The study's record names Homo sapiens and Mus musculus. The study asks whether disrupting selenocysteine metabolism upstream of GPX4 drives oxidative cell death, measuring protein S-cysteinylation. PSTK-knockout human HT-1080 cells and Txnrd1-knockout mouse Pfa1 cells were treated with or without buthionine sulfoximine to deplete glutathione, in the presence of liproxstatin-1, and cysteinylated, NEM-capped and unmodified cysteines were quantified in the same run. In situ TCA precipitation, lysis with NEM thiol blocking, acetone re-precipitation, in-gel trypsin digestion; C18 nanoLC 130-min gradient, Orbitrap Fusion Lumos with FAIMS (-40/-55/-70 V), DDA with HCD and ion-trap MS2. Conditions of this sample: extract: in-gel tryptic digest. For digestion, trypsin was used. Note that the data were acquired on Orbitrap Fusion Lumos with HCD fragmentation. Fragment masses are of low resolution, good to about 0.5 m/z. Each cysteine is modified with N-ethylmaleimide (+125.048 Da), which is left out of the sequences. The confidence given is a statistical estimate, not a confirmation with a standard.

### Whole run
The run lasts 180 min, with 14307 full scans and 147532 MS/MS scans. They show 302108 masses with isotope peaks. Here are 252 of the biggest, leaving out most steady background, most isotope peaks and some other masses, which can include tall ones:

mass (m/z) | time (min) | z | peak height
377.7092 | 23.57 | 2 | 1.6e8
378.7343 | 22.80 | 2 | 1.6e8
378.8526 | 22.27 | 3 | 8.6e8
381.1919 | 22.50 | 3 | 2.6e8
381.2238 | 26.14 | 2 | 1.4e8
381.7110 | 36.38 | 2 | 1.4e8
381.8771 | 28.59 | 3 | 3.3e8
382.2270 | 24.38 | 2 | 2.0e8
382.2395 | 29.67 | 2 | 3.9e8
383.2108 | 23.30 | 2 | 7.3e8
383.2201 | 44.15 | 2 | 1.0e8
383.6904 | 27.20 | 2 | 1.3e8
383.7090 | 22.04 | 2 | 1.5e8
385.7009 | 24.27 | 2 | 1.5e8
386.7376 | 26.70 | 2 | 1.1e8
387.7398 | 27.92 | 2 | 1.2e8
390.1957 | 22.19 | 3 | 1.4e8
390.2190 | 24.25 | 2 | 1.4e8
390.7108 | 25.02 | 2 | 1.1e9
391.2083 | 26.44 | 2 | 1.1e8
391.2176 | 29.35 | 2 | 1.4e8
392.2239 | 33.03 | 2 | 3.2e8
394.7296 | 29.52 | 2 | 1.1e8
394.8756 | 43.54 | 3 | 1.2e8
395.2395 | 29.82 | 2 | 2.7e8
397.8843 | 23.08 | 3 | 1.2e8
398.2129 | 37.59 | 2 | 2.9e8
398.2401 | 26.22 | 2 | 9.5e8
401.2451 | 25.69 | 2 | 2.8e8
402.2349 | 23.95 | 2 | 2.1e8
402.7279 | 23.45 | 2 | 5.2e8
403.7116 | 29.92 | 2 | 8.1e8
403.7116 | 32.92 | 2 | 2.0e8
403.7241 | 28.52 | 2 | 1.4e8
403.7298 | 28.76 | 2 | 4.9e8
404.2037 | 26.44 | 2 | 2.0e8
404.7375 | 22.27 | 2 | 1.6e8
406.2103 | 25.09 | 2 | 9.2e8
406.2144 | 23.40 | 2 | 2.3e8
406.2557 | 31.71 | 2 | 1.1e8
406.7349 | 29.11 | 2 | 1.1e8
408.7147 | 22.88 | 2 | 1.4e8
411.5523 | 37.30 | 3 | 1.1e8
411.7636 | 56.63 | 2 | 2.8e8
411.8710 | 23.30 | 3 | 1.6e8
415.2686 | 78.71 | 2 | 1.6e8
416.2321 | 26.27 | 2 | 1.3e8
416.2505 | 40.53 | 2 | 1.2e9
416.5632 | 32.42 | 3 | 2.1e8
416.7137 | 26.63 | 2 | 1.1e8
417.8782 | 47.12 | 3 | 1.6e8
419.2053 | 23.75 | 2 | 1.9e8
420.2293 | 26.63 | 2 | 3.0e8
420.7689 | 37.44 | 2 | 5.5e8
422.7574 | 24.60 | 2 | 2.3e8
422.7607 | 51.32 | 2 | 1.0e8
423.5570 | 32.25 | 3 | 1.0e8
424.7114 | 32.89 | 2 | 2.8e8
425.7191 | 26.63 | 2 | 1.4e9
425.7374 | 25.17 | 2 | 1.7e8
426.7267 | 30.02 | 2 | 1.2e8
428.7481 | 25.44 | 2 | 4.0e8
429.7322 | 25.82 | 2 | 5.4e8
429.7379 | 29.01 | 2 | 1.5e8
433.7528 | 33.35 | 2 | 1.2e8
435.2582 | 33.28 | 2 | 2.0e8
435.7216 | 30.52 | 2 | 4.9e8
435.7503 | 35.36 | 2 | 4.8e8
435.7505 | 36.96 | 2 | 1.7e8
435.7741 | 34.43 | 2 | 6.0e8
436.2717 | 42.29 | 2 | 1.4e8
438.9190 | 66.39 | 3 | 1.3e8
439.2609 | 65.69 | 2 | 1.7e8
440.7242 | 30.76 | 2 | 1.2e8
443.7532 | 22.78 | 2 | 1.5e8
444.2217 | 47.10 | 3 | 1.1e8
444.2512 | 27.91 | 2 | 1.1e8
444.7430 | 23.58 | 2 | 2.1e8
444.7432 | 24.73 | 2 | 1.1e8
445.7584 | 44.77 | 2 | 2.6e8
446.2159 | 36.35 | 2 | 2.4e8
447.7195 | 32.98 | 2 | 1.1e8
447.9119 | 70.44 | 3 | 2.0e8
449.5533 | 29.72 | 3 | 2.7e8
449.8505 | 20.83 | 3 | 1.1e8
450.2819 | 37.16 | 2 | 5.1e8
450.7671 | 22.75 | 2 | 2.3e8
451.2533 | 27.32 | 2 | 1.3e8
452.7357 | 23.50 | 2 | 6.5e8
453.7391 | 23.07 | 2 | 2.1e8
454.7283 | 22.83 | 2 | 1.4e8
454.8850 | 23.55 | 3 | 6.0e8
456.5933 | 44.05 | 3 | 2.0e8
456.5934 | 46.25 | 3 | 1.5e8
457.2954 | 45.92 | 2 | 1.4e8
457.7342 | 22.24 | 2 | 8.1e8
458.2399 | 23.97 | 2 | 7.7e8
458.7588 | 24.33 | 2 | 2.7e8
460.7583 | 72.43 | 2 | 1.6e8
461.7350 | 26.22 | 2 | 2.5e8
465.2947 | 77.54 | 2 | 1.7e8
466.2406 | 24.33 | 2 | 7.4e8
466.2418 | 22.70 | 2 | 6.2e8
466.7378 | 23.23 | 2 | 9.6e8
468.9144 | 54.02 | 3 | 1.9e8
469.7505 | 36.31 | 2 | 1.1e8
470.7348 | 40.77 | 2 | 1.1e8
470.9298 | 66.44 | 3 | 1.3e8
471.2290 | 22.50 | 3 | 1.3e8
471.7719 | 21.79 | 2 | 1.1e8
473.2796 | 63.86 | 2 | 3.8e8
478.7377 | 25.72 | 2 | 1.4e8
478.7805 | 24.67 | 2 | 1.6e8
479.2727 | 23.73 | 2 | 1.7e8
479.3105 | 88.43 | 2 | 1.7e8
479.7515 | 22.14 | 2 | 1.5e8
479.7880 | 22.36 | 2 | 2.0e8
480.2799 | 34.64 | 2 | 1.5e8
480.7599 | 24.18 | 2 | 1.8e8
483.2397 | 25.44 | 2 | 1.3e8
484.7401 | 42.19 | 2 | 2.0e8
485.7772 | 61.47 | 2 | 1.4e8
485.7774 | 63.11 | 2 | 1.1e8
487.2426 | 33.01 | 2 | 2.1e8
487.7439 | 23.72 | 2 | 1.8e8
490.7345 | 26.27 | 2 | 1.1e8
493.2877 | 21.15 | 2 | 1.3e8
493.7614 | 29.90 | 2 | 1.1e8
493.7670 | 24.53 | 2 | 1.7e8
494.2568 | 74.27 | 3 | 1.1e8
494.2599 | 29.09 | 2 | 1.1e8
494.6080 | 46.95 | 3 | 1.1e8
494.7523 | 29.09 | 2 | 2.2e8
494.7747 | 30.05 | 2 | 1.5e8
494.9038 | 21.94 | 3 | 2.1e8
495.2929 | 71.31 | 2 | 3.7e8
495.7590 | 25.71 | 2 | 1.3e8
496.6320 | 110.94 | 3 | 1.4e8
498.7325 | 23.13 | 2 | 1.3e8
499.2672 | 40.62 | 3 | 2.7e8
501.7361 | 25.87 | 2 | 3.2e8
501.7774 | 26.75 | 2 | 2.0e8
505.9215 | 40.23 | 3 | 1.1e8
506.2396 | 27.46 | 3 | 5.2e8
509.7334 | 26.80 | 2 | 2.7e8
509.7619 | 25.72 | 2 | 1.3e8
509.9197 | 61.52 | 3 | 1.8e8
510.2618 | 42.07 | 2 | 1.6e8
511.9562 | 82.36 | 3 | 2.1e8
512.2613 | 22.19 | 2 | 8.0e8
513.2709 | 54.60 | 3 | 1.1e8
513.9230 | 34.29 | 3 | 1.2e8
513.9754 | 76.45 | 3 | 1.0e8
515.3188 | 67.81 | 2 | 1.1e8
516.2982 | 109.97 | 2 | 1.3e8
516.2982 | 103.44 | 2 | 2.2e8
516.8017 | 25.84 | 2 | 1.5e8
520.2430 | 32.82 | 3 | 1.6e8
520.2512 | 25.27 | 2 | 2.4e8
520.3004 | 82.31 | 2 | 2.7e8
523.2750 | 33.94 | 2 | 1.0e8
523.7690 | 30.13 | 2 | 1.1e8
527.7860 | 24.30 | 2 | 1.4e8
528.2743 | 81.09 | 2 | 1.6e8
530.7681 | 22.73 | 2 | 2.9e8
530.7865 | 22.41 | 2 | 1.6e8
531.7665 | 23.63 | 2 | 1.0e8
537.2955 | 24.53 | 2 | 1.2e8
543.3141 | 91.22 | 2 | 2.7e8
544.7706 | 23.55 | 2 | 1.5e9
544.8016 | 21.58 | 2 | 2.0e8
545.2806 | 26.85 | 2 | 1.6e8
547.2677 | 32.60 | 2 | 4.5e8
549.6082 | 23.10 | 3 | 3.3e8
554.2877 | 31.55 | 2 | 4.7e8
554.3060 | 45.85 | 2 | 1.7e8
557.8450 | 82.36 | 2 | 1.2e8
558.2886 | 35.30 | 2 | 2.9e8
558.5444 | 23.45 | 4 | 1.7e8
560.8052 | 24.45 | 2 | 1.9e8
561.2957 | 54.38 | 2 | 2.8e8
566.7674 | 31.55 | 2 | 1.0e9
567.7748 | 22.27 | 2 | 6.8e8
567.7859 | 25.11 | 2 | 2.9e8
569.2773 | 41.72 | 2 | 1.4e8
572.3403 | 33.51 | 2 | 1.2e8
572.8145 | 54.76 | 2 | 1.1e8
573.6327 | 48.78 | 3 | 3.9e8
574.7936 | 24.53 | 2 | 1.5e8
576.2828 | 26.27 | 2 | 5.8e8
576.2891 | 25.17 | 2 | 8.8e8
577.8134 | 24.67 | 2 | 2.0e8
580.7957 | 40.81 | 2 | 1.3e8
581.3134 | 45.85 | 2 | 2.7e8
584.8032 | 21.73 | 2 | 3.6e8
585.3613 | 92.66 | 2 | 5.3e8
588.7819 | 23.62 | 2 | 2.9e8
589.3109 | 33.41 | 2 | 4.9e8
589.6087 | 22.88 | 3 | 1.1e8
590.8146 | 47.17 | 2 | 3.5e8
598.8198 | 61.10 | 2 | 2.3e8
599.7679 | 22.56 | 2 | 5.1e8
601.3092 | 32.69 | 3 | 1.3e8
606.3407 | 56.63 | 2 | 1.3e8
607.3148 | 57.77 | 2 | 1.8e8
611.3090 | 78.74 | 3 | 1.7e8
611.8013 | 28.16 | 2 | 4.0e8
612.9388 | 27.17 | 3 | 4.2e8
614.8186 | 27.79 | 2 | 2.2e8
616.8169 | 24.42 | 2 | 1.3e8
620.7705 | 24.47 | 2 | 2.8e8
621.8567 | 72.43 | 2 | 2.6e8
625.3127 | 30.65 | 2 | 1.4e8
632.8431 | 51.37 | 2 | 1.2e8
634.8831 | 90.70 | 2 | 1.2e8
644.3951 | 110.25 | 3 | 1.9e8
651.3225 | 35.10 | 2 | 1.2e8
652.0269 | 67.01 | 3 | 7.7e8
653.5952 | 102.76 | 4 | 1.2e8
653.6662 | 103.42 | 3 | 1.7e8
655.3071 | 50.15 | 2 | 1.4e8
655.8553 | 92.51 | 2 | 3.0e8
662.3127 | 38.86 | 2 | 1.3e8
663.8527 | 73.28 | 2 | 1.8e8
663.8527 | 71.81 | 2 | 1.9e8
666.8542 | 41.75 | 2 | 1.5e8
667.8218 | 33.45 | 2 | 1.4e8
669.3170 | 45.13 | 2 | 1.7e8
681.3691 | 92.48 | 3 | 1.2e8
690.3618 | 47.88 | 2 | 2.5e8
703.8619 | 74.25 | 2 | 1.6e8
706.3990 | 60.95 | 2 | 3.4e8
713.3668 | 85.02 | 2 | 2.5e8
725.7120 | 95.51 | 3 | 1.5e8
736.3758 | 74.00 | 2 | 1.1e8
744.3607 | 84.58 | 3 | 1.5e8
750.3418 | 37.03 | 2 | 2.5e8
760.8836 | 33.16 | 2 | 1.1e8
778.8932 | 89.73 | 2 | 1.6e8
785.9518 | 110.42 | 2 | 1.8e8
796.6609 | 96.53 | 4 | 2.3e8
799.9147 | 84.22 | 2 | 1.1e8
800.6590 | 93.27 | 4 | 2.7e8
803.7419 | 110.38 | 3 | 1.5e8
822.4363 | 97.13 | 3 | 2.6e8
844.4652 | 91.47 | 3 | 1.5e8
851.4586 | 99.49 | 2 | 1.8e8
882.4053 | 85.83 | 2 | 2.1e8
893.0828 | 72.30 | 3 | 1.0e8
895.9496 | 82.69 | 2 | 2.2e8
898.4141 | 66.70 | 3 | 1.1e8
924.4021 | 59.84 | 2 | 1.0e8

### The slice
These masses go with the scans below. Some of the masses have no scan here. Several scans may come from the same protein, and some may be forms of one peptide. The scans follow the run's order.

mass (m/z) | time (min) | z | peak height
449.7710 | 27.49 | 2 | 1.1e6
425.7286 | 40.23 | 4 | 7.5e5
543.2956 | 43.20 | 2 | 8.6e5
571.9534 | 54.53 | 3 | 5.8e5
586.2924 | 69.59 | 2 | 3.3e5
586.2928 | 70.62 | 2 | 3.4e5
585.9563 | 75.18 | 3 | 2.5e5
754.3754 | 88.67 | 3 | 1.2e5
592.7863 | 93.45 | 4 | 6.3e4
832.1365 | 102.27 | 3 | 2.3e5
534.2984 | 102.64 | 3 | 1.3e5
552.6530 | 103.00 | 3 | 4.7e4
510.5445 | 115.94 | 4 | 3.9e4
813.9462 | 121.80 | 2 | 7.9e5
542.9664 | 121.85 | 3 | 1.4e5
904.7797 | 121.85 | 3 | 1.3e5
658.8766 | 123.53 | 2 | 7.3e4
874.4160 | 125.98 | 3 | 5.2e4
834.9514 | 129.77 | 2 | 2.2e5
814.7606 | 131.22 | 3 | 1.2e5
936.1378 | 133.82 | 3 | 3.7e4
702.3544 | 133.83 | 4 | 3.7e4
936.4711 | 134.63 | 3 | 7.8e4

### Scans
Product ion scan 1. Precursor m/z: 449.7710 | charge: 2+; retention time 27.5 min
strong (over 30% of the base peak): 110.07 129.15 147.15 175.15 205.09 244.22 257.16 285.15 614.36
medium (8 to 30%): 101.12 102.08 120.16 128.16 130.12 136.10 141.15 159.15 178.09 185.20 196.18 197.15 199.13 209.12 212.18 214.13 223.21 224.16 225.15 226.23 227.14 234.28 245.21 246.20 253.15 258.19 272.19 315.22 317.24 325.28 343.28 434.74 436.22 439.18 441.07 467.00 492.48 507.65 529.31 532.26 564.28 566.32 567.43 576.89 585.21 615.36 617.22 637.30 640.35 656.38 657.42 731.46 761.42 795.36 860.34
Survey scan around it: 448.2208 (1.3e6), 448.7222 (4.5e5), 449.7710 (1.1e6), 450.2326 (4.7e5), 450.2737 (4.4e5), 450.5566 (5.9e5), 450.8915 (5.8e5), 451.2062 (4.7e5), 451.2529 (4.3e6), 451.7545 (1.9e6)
Possible sequences: no confident match

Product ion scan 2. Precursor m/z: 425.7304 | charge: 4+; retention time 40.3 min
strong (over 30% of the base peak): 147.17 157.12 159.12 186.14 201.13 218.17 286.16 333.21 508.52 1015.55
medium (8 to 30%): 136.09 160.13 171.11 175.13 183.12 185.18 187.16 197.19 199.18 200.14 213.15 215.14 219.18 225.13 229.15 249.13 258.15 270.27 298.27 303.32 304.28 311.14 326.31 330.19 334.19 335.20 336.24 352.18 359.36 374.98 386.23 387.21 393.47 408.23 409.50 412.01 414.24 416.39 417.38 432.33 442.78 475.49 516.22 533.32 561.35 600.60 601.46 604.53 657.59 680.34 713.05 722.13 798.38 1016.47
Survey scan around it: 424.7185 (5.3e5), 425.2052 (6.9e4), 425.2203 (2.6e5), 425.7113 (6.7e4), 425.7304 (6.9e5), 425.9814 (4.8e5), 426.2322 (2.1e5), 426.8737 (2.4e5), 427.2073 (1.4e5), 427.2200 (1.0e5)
Possible sequences:
1) TLFLELM(+15.99)EQYVVAK, 99%
What each peak is: 136.09 -> imm(Y); 147.17 -> y1; 159.12 -> y3^2; 197.19 -> b2-H2O; 200.14 -> y2-H2O; 201.13 -> y2-NH3; 215.14 -> b2; 218.17 -> y2; 416.39 -> y4; 475.49 -> b4; 561.35 -> b9^2 or y5-H2O; 604.53 -> b5 or y10-H2O^2

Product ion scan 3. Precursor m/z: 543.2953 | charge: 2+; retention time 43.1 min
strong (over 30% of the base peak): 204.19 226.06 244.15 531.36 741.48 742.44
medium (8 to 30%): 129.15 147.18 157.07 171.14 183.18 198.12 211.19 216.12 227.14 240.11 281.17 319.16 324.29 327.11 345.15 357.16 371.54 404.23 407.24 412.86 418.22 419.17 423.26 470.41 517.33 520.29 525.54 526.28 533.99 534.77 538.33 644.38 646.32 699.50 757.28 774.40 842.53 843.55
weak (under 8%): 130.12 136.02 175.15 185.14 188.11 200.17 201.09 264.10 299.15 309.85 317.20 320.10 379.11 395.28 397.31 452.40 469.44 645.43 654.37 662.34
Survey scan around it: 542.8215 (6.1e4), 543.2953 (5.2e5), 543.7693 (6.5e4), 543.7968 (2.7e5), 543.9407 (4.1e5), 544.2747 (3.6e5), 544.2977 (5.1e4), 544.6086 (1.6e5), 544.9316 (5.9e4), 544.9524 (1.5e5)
Possible sequences:
1) NTEPISSIPK, 98%
What each peak is: 129.15 -> y1-H2O; 147.18 -> y1; 188.11 -> a2; 198.12 -> b2-H2O; 216.12 -> b2; 226.06 -> y2-H2O; 244.15 -> y2; 317.20 -> a3; 327.11 -> b3-H2O; 345.15 -> b3; 357.16 -> y3; 531.36 -> y5; 538.33 -> b5-NH3; 644.38 -> y6; 645.43 -> y6 iso1; 741.48 -> y7; 742.44 -> y7 iso1; 842.53 -> b8; 843.55 -> b8 iso1

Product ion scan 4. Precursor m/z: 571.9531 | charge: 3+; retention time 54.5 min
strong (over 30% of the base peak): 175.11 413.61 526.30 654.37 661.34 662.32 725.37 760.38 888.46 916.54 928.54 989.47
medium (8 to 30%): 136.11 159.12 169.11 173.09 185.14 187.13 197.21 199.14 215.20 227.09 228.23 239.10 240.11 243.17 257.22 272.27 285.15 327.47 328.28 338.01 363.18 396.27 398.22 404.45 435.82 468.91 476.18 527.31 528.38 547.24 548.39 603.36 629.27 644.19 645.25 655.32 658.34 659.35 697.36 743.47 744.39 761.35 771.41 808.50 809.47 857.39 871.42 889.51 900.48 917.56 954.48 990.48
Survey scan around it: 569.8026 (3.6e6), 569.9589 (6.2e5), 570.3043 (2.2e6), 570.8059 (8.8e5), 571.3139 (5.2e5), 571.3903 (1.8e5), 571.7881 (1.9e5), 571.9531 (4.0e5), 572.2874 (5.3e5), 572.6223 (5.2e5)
Possible sequences:
1) HFLQQATQVNAWDR, 99%
What each peak is: 159.12 -> imm(W); 175.11 -> y1; 257.22 -> a2; 285.15 -> b2; 363.18 -> b6^2; 398.22 -> b3; 413.61 -> b7^2; 468.91 -> b8-H2O^2; 476.18 -> y3; 526.30 -> b4; 547.24 -> y4; 654.37 -> b5; 655.32 -> b5 iso1; 661.34 -> y5; 662.32 -> y5 iso1; 697.36 -> a6; 725.37 -> b6; 760.38 -> y6; 761.35 -> y6 iso1; 871.42 -> y7-NH3; 888.46 -> y7; 889.51 -> y7 iso1; 954.48 -> b8; 989.47 -> y8; 990.48 -> y8 iso1

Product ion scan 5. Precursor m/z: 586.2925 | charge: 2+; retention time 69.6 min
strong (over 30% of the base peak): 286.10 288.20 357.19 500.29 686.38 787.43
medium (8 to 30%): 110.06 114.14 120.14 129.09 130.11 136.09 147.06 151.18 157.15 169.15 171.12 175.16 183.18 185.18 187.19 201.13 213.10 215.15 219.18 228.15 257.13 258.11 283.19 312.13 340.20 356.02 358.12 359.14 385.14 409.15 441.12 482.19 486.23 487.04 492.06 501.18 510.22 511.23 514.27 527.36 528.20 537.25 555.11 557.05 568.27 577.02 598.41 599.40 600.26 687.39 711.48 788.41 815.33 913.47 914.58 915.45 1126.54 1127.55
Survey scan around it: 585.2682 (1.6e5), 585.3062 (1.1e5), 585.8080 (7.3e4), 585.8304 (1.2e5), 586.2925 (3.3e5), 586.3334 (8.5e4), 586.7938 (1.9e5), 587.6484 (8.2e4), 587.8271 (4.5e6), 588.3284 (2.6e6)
Possible sequences:
1) CGVTSVPDIR, 99%
What each peak is: 157.15 -> y1-H2O; 175.16 -> y1; 201.13 -> a1; 286.10 -> b2; 288.20 -> y2; 357.19 -> a3; 385.14 -> b3; 486.23 -> b4; 500.29 -> y4; 501.18 -> y4 iso1; 599.40 -> y5; 600.26 -> y5 iso1; 686.38 -> y6; 687.39 -> y6 iso1; 787.43 -> y7; 788.41 -> y7 iso1

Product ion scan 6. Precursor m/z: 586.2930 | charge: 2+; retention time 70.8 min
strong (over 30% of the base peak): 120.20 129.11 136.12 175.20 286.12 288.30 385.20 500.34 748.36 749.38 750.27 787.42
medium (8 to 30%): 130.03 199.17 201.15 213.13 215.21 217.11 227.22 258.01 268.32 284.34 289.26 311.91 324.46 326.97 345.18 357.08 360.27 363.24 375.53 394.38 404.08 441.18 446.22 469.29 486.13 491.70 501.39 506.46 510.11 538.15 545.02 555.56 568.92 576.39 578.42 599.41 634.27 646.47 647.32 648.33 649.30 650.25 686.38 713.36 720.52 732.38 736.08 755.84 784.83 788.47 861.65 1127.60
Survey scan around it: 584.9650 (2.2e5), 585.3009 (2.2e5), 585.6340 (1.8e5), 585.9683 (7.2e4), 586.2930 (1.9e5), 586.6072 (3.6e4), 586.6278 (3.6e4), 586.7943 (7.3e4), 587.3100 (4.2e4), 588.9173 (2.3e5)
Same precursor as scan 5. Recurring here: that scan's b3, b4, y1, y2, y4, y5, y6 and y7.
Possible sequences:
1) CGVTSVPDIR, 99%
What each peak is: 175.20 -> y1; 201.15 -> a1; 286.12 -> b2; 288.30 -> y2; 385.20 -> b3; 394.38 -> y7^2; 486.13 -> b4; 500.34 -> y4; 501.39 -> y4 iso1; 599.41 -> y5; 686.38 -> y6; 787.42 -> y7; 788.47 -> y7 iso1

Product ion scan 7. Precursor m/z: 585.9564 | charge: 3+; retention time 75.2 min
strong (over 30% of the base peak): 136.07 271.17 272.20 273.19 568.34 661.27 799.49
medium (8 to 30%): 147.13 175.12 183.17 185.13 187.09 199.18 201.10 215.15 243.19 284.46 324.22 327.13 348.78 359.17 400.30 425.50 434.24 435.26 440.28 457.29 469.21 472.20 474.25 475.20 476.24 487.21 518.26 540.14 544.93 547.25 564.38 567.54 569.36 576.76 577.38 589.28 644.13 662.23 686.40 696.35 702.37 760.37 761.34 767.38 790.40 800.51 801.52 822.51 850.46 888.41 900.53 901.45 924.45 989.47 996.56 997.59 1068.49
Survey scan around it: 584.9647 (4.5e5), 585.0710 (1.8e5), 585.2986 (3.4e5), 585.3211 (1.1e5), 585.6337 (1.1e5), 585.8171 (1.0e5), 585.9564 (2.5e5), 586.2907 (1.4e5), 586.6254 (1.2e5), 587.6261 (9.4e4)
Relative to scan 4, the neutral mass is about 42.01 Da heavier. Shared peaks include that scan's y1, y3, y4, y5, y6, y7 and y8. Shifted by that mass: that scan's b2 to 327.13, b3 to 440.28, b4 to 568.34, b5 to 696.35, b6 to 767.38.
Possible sequences:
1) (+42.01)-HFLQQATQVNAWDR, 85%
2) anything else, 15%
What each peak is: 175.12 -> y1; 327.13 -> b2; 348.78 -> b5^2; 440.28 -> b3; 476.24 -> y3; 547.25 -> y4; 568.34 -> b4; 569.36 -> b4 iso1; 661.27 -> y5; 662.23 -> y5 iso1; 696.35 -> b5; 760.37 -> y6; 761.34 -> y6 iso1; 767.38 -> b6; 850.46 -> b7-H2O; 888.41 -> y7; 989.47 -> y8; 996.56 -> b8

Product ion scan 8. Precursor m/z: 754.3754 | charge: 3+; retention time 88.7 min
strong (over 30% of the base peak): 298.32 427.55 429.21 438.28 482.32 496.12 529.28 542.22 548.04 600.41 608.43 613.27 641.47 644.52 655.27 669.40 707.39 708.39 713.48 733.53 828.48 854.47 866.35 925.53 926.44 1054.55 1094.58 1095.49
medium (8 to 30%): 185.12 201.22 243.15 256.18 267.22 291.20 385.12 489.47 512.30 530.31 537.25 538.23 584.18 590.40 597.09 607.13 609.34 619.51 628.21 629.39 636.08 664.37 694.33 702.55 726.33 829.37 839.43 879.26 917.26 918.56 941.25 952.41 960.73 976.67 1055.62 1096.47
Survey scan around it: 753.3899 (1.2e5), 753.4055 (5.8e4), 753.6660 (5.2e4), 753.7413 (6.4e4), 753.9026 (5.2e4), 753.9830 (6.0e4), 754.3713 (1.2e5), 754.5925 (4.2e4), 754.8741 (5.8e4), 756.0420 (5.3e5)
Possible sequences:
1) VRPEPN(+0.98)GDLDLEAM(+15.99)VAVFGSK, 95%
What each peak is: 256.18 -> b2; 291.20 -> y3; 438.28 -> y4; 482.32 -> b4; 537.25 -> y5; 548.04 -> b10^2; 590.40 -> y6-H2O; 608.43 -> y6; 609.34 -> y6 iso1; 694.33 -> b6; 707.39 -> y7; 854.47 -> y8; 866.35 -> b8; 925.53 -> y9; 1054.55 -> y10; 1055.62 -> y10 iso1; 1094.58 -> b10; 1095.49 -> b10 iso1

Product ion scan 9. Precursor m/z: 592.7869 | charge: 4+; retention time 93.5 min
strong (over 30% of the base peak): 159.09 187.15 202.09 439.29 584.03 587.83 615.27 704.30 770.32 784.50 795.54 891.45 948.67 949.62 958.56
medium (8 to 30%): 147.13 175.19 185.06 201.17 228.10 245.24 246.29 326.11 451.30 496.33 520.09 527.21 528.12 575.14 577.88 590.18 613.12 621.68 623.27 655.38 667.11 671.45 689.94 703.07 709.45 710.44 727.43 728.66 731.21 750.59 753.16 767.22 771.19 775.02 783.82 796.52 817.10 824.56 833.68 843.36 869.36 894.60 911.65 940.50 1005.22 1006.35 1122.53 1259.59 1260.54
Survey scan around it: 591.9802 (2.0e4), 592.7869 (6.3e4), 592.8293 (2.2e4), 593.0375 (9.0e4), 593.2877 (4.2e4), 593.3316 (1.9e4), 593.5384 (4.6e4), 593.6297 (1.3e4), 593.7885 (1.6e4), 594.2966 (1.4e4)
Possible sequences:
1) SASNIDDVLGHHTGFLDTCLK, 99%
What each peak is: 147.13 -> y1; 159.09 -> b2; 228.10 -> b3-H2O; 689.94 -> y11-H2O^2; 703.07 -> b14^2 or b7; 704.30 -> y5; 727.43 -> y12^2; 783.82 -> y13^2; 833.68 -> y14^2; 948.67 -> y16^2; 1005.22 -> y17^2; 1122.53 -> y9; 1259.59 -> y10; 1260.54 -> y10 iso1

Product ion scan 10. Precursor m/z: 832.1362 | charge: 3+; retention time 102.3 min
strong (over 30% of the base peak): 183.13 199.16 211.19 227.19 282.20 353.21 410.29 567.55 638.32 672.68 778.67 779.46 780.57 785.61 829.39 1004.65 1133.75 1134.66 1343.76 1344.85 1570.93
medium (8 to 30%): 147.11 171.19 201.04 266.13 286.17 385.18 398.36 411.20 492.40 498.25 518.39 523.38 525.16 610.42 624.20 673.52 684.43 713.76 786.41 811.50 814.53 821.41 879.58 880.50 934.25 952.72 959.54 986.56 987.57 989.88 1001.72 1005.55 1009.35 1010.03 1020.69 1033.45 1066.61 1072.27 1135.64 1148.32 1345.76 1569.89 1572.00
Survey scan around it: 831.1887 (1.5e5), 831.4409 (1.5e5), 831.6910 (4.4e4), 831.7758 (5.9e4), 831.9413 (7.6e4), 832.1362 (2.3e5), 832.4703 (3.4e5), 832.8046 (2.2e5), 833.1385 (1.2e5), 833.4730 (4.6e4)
Possible sequences:
1) (+26.02)-IAAAGLDVTSPEPLPTNHPLLTLK, 90%
What each peak is: 147.11 -> y1; 183.13 -> a2; 211.19 -> b2; 282.20 -> b3; 353.21 -> b4; 410.29 -> b5; 411.20 -> b5 iso1; 523.38 -> b6; 567.55 -> y10^2 or b12-H2O^2; 638.32 -> b7; 672.68 -> y12^2; 684.43 -> y6; 780.57 -> b16^2; 785.61 -> y14^2; 821.41 -> y7 or b9-NH3; 829.39 -> y15^2; 879.58 -> y16^2; 986.56 -> y18^2; 1133.75 -> y10; 1134.66 -> y10 iso1; 1343.76 -> y12; 1344.85 -> y12 iso1; 1569.89 -> y14

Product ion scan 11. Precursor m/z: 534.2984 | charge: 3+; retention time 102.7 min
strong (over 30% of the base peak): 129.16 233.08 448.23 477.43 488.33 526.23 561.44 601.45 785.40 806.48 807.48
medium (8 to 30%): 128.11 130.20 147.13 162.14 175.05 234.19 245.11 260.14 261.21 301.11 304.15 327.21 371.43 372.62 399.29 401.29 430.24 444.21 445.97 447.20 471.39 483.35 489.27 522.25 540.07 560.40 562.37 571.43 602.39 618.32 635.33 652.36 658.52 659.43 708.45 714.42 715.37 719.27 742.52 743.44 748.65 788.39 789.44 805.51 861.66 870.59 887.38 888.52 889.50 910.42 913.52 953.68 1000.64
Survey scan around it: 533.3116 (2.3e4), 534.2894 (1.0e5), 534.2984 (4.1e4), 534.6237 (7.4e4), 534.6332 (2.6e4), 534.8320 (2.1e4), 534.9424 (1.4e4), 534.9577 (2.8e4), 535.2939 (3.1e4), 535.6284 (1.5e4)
Possible sequences:
1) (+42.01)-IHHDVNELLSLLR, 45%
2) anything else, 55%
What each peak is: 128.11 -> a1; 147.13 -> b2^2; 175.05 -> y1; 401.29 -> y3; 430.24 -> b3; 444.21 -> b7^2; 488.33 -> y4; 489.27 -> y4 iso1; 601.45 -> y5; 602.39 -> y5 iso1; 887.38 -> b7; 888.52 -> b7 iso1; 1000.64 -> b8

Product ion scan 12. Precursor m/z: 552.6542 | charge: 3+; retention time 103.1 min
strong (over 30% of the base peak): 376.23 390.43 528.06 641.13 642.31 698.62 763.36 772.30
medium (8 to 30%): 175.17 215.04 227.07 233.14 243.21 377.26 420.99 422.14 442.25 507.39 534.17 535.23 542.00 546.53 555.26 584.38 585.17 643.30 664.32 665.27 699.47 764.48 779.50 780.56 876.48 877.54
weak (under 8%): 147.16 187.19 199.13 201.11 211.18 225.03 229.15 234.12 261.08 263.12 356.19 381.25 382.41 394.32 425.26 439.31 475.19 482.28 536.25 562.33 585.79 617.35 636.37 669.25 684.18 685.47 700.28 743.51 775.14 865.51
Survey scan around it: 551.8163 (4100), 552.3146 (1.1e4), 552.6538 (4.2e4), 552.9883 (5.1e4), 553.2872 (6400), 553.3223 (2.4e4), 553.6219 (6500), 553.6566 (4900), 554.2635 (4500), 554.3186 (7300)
Possible sequences: unassigned

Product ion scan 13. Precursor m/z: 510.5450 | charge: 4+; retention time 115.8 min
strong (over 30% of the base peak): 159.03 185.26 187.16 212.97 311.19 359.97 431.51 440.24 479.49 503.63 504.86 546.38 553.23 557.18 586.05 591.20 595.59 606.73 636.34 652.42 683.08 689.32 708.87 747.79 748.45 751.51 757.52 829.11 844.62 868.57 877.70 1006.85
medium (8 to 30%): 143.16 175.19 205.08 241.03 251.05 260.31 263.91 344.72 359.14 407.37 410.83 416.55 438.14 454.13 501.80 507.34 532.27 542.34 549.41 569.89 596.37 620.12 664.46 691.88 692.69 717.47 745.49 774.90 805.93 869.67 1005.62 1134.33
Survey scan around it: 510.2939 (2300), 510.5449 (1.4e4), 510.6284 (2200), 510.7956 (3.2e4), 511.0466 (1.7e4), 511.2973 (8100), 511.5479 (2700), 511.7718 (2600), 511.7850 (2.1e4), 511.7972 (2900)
Possible sequences:
1) VDAPGLALLALHWHWVLK, 99%
What each peak is: 159.03 -> imm(W); 187.16 -> a2; 260.31 -> y2; 359.14 -> y3; 440.24 -> b5; 553.23 -> b6 or y14^3; 595.59 -> y9^2; 664.46 -> y5-H2O; 708.87 -> y11^2; 747.79 -> b14^2; 829.11 -> y14^2; 868.57 -> y6; 869.67 -> y6 iso1; 877.70 -> y15^2; 1005.62 -> y7

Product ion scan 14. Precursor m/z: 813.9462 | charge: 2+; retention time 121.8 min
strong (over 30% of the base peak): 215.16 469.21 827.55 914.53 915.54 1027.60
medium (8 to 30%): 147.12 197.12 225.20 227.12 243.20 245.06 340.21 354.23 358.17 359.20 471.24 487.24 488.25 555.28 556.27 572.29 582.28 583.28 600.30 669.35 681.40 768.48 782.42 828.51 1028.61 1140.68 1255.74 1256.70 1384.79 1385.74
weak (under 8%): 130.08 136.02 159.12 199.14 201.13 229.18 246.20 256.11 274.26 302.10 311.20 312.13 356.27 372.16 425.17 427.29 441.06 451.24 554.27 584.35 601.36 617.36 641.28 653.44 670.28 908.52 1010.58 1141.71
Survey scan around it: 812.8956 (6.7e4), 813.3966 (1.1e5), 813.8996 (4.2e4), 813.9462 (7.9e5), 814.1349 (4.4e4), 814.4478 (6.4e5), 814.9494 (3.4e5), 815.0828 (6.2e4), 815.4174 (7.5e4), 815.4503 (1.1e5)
Possible sequences:
1) ELEDLLSPLEELVK, 99%
What each peak is: 130.08 -> y1-NH3; 147.12 -> y1; 215.16 -> a2; 225.20 -> b2-H2O; 229.18 -> y2-NH3; 243.20 -> b2; 246.20 -> y2; 354.23 -> b3-H2O; 372.16 -> b3; 469.21 -> b4-H2O; 471.24 -> y4-NH3; 487.24 -> b4; 572.29 -> a5; 582.28 -> b5-H2O; 583.28 -> b5-H2O iso1; 600.30 -> b5; 601.36 -> b5 iso1; 617.36 -> y5; 782.42 -> b7-H2O; 827.55 -> y7; 828.51 -> y7 iso1; 914.53 -> y8; 915.54 -> y8 iso1; 1027.60 -> y9; 1028.61 -> y9 iso1; 1140.68 -> y10; 1141.71 -> y10 iso1; 1255.74 -> y11; 1256.70 -> y11 iso1; 1384.79 -> y12; 1385.74 -> y12 iso1

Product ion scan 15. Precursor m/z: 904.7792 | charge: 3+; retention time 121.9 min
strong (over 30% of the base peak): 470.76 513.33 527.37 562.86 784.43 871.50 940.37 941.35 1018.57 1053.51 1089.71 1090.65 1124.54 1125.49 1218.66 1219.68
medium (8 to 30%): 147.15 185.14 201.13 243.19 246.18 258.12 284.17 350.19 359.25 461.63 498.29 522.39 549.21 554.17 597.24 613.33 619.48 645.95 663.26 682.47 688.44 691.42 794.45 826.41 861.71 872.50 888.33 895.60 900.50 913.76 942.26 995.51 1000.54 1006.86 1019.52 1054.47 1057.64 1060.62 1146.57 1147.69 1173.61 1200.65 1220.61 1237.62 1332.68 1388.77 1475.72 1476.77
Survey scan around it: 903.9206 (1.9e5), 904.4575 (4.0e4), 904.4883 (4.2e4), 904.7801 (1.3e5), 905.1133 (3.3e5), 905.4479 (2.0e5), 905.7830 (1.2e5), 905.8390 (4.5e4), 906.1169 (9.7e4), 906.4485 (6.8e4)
Possible sequences:
1) AM(+15.99)AHADPTELALSGLEAFSFDYIVK, 99%
What each peak is: 147.15 -> y1; 201.13 -> b2-H2O; 246.18 -> y2; 359.25 -> y3; 470.76 -> b9^2; 498.29 -> b5; 522.39 -> y4; 527.37 -> b10^2; 562.86 -> b11^2; 613.33 -> b6; 619.48 -> b12^2; 663.26 -> b13^2; 682.47 -> b14-H2O^2; 691.42 -> b14^2; 784.43 -> y6; 871.50 -> y7; 872.50 -> y7 iso1; 940.37 -> b9; 941.35 -> b9 iso1; 1000.54 -> y8-H2O; 1018.57 -> y8; 1019.52 -> y8 iso1; 1053.51 -> b10; 1054.47 -> b10 iso1; 1089.71 -> y9; 1090.65 -> y9 iso1; 1124.54 -> b11; 1125.49 -> b11 iso1; 1200.65 -> y10-H2O; 1218.66 -> y10; 1219.68 -> y10 iso1; 1237.62 -> b12; 1388.77 -> y12; 1475.72 -> y13; 1476.77 -> b15-H2O

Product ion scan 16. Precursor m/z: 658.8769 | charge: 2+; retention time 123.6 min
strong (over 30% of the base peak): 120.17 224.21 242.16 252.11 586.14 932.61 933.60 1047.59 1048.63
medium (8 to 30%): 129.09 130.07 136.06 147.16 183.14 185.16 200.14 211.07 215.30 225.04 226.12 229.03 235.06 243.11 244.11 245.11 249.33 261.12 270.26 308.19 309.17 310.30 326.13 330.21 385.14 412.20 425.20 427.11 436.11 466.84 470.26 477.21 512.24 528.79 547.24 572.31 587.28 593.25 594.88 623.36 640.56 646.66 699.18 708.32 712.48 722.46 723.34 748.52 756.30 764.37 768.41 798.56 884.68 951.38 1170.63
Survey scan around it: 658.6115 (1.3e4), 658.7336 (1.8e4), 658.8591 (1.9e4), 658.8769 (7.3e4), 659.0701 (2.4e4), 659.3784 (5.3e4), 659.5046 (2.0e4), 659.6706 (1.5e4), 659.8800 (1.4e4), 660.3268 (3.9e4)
Possible sequences:
1) (+42.01)-NLDPLVYLLSK, 85%
2) anything else, 15%
What each peak is: 129.09 -> a1 or y1-H2O; 136.06 -> imm(Y); 147.16 -> y1; 242.16 -> a2; 252.11 -> b2-H2O; 270.26 -> b2; 330.21 -> y3-NH3; 385.14 -> b3; 466.84 -> y8^2; 623.36 -> y5; 722.46 -> y6; 932.61 -> y8; 933.60 -> y8 iso1; 1047.59 -> y9; 1170.63 -> b10

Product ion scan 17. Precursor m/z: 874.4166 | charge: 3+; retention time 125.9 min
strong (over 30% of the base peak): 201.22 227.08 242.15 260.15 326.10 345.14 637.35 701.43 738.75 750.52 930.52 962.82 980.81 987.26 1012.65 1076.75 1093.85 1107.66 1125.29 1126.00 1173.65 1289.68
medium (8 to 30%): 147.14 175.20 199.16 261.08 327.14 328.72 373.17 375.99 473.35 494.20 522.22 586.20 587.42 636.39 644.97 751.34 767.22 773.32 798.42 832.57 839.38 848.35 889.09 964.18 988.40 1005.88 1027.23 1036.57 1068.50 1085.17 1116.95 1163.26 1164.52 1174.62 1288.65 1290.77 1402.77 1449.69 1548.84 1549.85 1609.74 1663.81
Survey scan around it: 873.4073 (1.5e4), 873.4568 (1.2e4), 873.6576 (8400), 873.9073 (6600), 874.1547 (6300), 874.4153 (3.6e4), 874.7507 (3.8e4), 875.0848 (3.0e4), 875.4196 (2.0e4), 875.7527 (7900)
Possible sequences:
1) GSDIPEVM(+15.99)LDFIDWLTHQEFGR, 99%
What each peak is: 175.20 -> y1; 242.15 -> b3-H2O; 260.15 -> b3; 373.17 -> b4; 494.20 -> y8^2; 636.39 -> y5; 644.97 -> y10^2; 701.43 -> y11^2; 750.52 -> y18^3; 773.32 -> y6; 832.57 -> y13^2; 889.09 -> y14^2; 962.82 -> y15^2; 987.26 -> y8; 988.40 -> y8 iso1; 1076.75 -> y17^2; 1125.29 -> y18^2; 1173.65 -> y9; 1174.62 -> y9 iso1; 1288.65 -> y10; 1548.84 -> y12; 1549.85 -> y12 iso1; 1663.81 -> y13

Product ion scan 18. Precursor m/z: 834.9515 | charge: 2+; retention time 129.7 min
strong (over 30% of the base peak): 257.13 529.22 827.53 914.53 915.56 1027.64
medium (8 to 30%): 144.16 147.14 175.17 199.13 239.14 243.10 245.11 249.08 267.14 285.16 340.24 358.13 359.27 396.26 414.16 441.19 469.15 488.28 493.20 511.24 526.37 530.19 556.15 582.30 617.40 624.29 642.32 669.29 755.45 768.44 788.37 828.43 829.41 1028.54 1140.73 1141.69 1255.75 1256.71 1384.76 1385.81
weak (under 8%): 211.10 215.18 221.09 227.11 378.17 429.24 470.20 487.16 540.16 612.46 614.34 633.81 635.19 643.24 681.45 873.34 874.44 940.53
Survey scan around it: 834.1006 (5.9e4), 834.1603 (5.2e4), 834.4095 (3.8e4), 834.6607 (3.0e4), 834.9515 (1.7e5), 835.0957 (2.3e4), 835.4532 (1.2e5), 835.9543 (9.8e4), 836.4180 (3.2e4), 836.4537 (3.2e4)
Possible sequences:
1) (+42.01)-ELEDLLSPLEELVK, 30%
2) anything else, 70%
What each peak is: 144.16 -> a1; 147.14 -> y1; 257.13 -> a2; 267.14 -> b2-H2O; 285.16 -> b2; 359.27 -> y3; 396.26 -> b3-H2O; 414.16 -> b3; 488.28 -> y4; 511.24 -> b4-H2O; 529.22 -> b4; 530.19 -> b4 iso1; 614.34 -> a5; 617.40 -> y5; 624.29 -> b5-H2O; 642.32 -> b5; 643.24 -> b5 iso1; 755.45 -> b6; 827.53 -> y7; 828.43 -> y7 iso1; 914.53 -> y8; 915.56 -> y8 iso1; 1027.64 -> y9; 1028.54 -> y9 iso1; 1140.73 -> y10; 1141.69 -> y10 iso1; 1255.75 -> y11; 1256.71 -> y11 iso1; 1384.76 -> y12

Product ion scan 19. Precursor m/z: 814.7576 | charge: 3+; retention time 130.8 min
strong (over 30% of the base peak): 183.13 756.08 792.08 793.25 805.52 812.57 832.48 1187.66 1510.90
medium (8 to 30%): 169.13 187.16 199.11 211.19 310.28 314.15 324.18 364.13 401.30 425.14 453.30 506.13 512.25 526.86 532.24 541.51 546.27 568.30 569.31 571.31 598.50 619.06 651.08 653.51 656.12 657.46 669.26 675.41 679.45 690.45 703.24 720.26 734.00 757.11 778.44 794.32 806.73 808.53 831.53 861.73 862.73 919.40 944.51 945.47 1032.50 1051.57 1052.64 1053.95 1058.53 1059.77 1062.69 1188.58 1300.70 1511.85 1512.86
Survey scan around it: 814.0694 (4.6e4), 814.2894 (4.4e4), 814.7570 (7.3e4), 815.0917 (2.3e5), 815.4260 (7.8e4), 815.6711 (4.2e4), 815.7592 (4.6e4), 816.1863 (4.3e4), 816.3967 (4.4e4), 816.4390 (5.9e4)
Possible sequences:
1) TDM(+15.99)ENLVLPILEILYHVEER, 99%
What each peak is: 199.11 -> b2-H2O; 364.13 -> b3; 532.24 -> y4; 651.08 -> y10^2 or y16^3; 669.26 -> y5; 703.24 -> b6-NH3; 720.26 -> b6; 756.08 -> y12^2; 812.57 -> y13^2; 832.48 -> y6; 945.47 -> y7; 1058.53 -> y8; 1187.66 -> y9; 1188.58 -> y9 iso1; 1300.70 -> y10; 1510.90 -> y12; 1511.85 -> y12 iso1

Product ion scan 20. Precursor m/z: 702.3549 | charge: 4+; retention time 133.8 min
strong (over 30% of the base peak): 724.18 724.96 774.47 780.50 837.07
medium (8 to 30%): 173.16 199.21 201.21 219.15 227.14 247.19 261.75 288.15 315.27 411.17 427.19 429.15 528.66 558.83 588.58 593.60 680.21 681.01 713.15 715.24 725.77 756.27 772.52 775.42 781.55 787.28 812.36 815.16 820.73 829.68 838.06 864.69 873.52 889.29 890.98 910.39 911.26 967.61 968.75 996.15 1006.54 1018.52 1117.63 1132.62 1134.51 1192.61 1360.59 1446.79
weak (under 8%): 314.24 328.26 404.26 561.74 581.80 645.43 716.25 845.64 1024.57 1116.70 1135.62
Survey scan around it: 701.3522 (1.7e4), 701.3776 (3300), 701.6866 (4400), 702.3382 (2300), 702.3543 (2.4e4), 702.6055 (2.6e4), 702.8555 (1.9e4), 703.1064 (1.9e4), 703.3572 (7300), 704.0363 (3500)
Possible sequences:
1) VFTPEEAVNFILSCLEDEKIQTR, 99%
What each peak is: 219.15 -> a2; 247.19 -> b2; 314.24 -> y5-H2O^2; 404.26 -> y3; 427.19 -> b4-H2O; 645.43 -> y5; 724.18 -> y11^2; 774.47 -> y6; 775.42 -> y6 iso1; 780.50 -> y12^2; 820.73 -> y20^3; 829.68 -> b14-H2O^2; 837.07 -> y13^2; 873.52 -> b8; 910.39 -> y14^2; 967.61 -> y15^2; 1018.52 -> y8; 1116.70 -> b10-H2O; 1134.51 -> b10; 1135.62 -> b10 iso1; 1446.79 -> y11

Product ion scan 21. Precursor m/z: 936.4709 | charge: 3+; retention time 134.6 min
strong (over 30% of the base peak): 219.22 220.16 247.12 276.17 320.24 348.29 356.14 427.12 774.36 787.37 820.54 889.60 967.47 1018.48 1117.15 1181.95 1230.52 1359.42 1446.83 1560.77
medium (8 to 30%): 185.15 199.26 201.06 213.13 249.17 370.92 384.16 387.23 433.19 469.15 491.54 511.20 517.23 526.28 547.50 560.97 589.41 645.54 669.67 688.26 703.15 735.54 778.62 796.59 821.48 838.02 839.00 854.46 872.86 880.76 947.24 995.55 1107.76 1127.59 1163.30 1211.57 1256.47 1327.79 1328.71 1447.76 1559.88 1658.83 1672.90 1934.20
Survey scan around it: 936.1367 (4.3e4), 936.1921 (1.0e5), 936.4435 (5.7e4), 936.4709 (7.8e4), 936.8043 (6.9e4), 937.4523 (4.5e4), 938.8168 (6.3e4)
Possible sequences:
1) VFTPEEAVNFILSCLEDEKIQTR via the M+1 peak, 99%
What each peak is: 219.22 -> a2; 247.12 -> b2; 276.17 -> y2; 320.24 -> a3; 348.29 -> b3; 387.23 -> y3-NH3; 517.23 -> y4; 645.54 -> y5 or y15^3; 703.15 -> b6; 774.36 -> y6 or b7; 820.54 -> y20^3; 854.46 -> y21^3; 889.60 -> y7; 967.47 -> y15^2; 1018.48 -> y8; 1117.15 -> y18^2; 1181.95 -> y19^2; 1230.52 -> y20^2; 1359.42 -> y10; 1446.83 -> y11; 1559.88 -> y12; 1672.90 -> y13; 1934.20 -> y15

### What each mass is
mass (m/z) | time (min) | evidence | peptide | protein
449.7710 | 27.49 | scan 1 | not assigned | -
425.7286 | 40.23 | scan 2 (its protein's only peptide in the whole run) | TLFLELM(+15.99)EQYVVAK | Plxnb2 (rests on one peptide)
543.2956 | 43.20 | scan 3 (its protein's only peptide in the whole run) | NTEPISSIPK | Adgrg4 (rests on one peptide)
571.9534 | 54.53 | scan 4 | HFLQQATQVNAWDR | NUP62
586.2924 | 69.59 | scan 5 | CGVTSVPDIR | ILKAP
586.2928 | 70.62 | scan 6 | CGVTSVPDIR | ILKAP
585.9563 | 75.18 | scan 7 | (+42.01)-HFLQQATQVNAWDR | NUP62
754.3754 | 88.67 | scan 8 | VRPEPN(+0.98)GDLDLEAM(+15.99)VAVFGSK | WDR6
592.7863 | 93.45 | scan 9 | SASNIDDVLGHHTGFLDTCLK | TUBGCP2
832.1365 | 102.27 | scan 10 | (+26.02)-IAAAGLDVTSPEPLPTNHPLLTLK | GRHPR
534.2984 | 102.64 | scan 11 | (+42.01)-IHHDVNELLSLLR (only a guess) | TUBGCP2, if the peptide is right
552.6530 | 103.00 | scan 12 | not assigned | -
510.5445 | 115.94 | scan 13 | VDAPGLALLALHWHWVLK | MDN1
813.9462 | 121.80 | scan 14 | ELEDLLSPLEELVK | NUP62
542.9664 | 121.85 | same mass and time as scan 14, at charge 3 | ELEDLLSPLEELVK | NUP62
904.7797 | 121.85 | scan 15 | AM(+15.99)AHADPTELALSGLEAFSFDYIVK | TUBGCP2
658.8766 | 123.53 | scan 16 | (+42.01)-NLDPLVYLLSK | TUBGCP2
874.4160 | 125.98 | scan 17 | GSDIPEVM(+15.99)LDFIDWLTHQEFGR | MDN1
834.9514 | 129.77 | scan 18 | (+42.01)-ELEDLLSPLEELVK (only a guess) | NUP62, if the peptide is right
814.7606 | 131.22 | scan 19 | TDM(+15.99)ENLVLPILEILYHVEER | DYM
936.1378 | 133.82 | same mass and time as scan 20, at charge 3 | VFTPEEAVNFILSCLEDEKIQTR | ILKAP
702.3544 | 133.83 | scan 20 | VFTPEEAVNFILSCLEDEKIQTR | ILKAP
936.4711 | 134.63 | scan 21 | VFTPEEAVNFILSCLEDEKIQTR via the M+1 peak | ILKAP

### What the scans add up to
- Scans 4, 7 and 14: 2 peptides of Nuclear pore glycoprotein p62 (NUP62, P37198, Homo sapiens). These scans cover residues 350-363 and 402-415 of its 522 residues. Scan 18 may belong here too.
- Scans 5, 6, 20 and 21: 2 peptides of Integrin-linked kinase-associated serine/threonine phosphatase 2C (ILKAP, Q9H0C8, Homo sapiens). These scans cover residues 301-310 and 331-353 of its 392 residues.
- Scans 9, 15 and 16: 3 peptides of Gamma-tubulin complex component 2 (TUBGCP2, Q9BSJ2, Homo sapiens). These scans cover residues 77-87, 599-623 and 715-735 of its 902 residues. Scan 11 may belong here too.
- Scans 13 and 17: 2 peptides of Midasin (MDN1, Q9NU22, Homo sapiens). These scans cover residues 1575-1596 and 2736-2753 of its 5596 residues.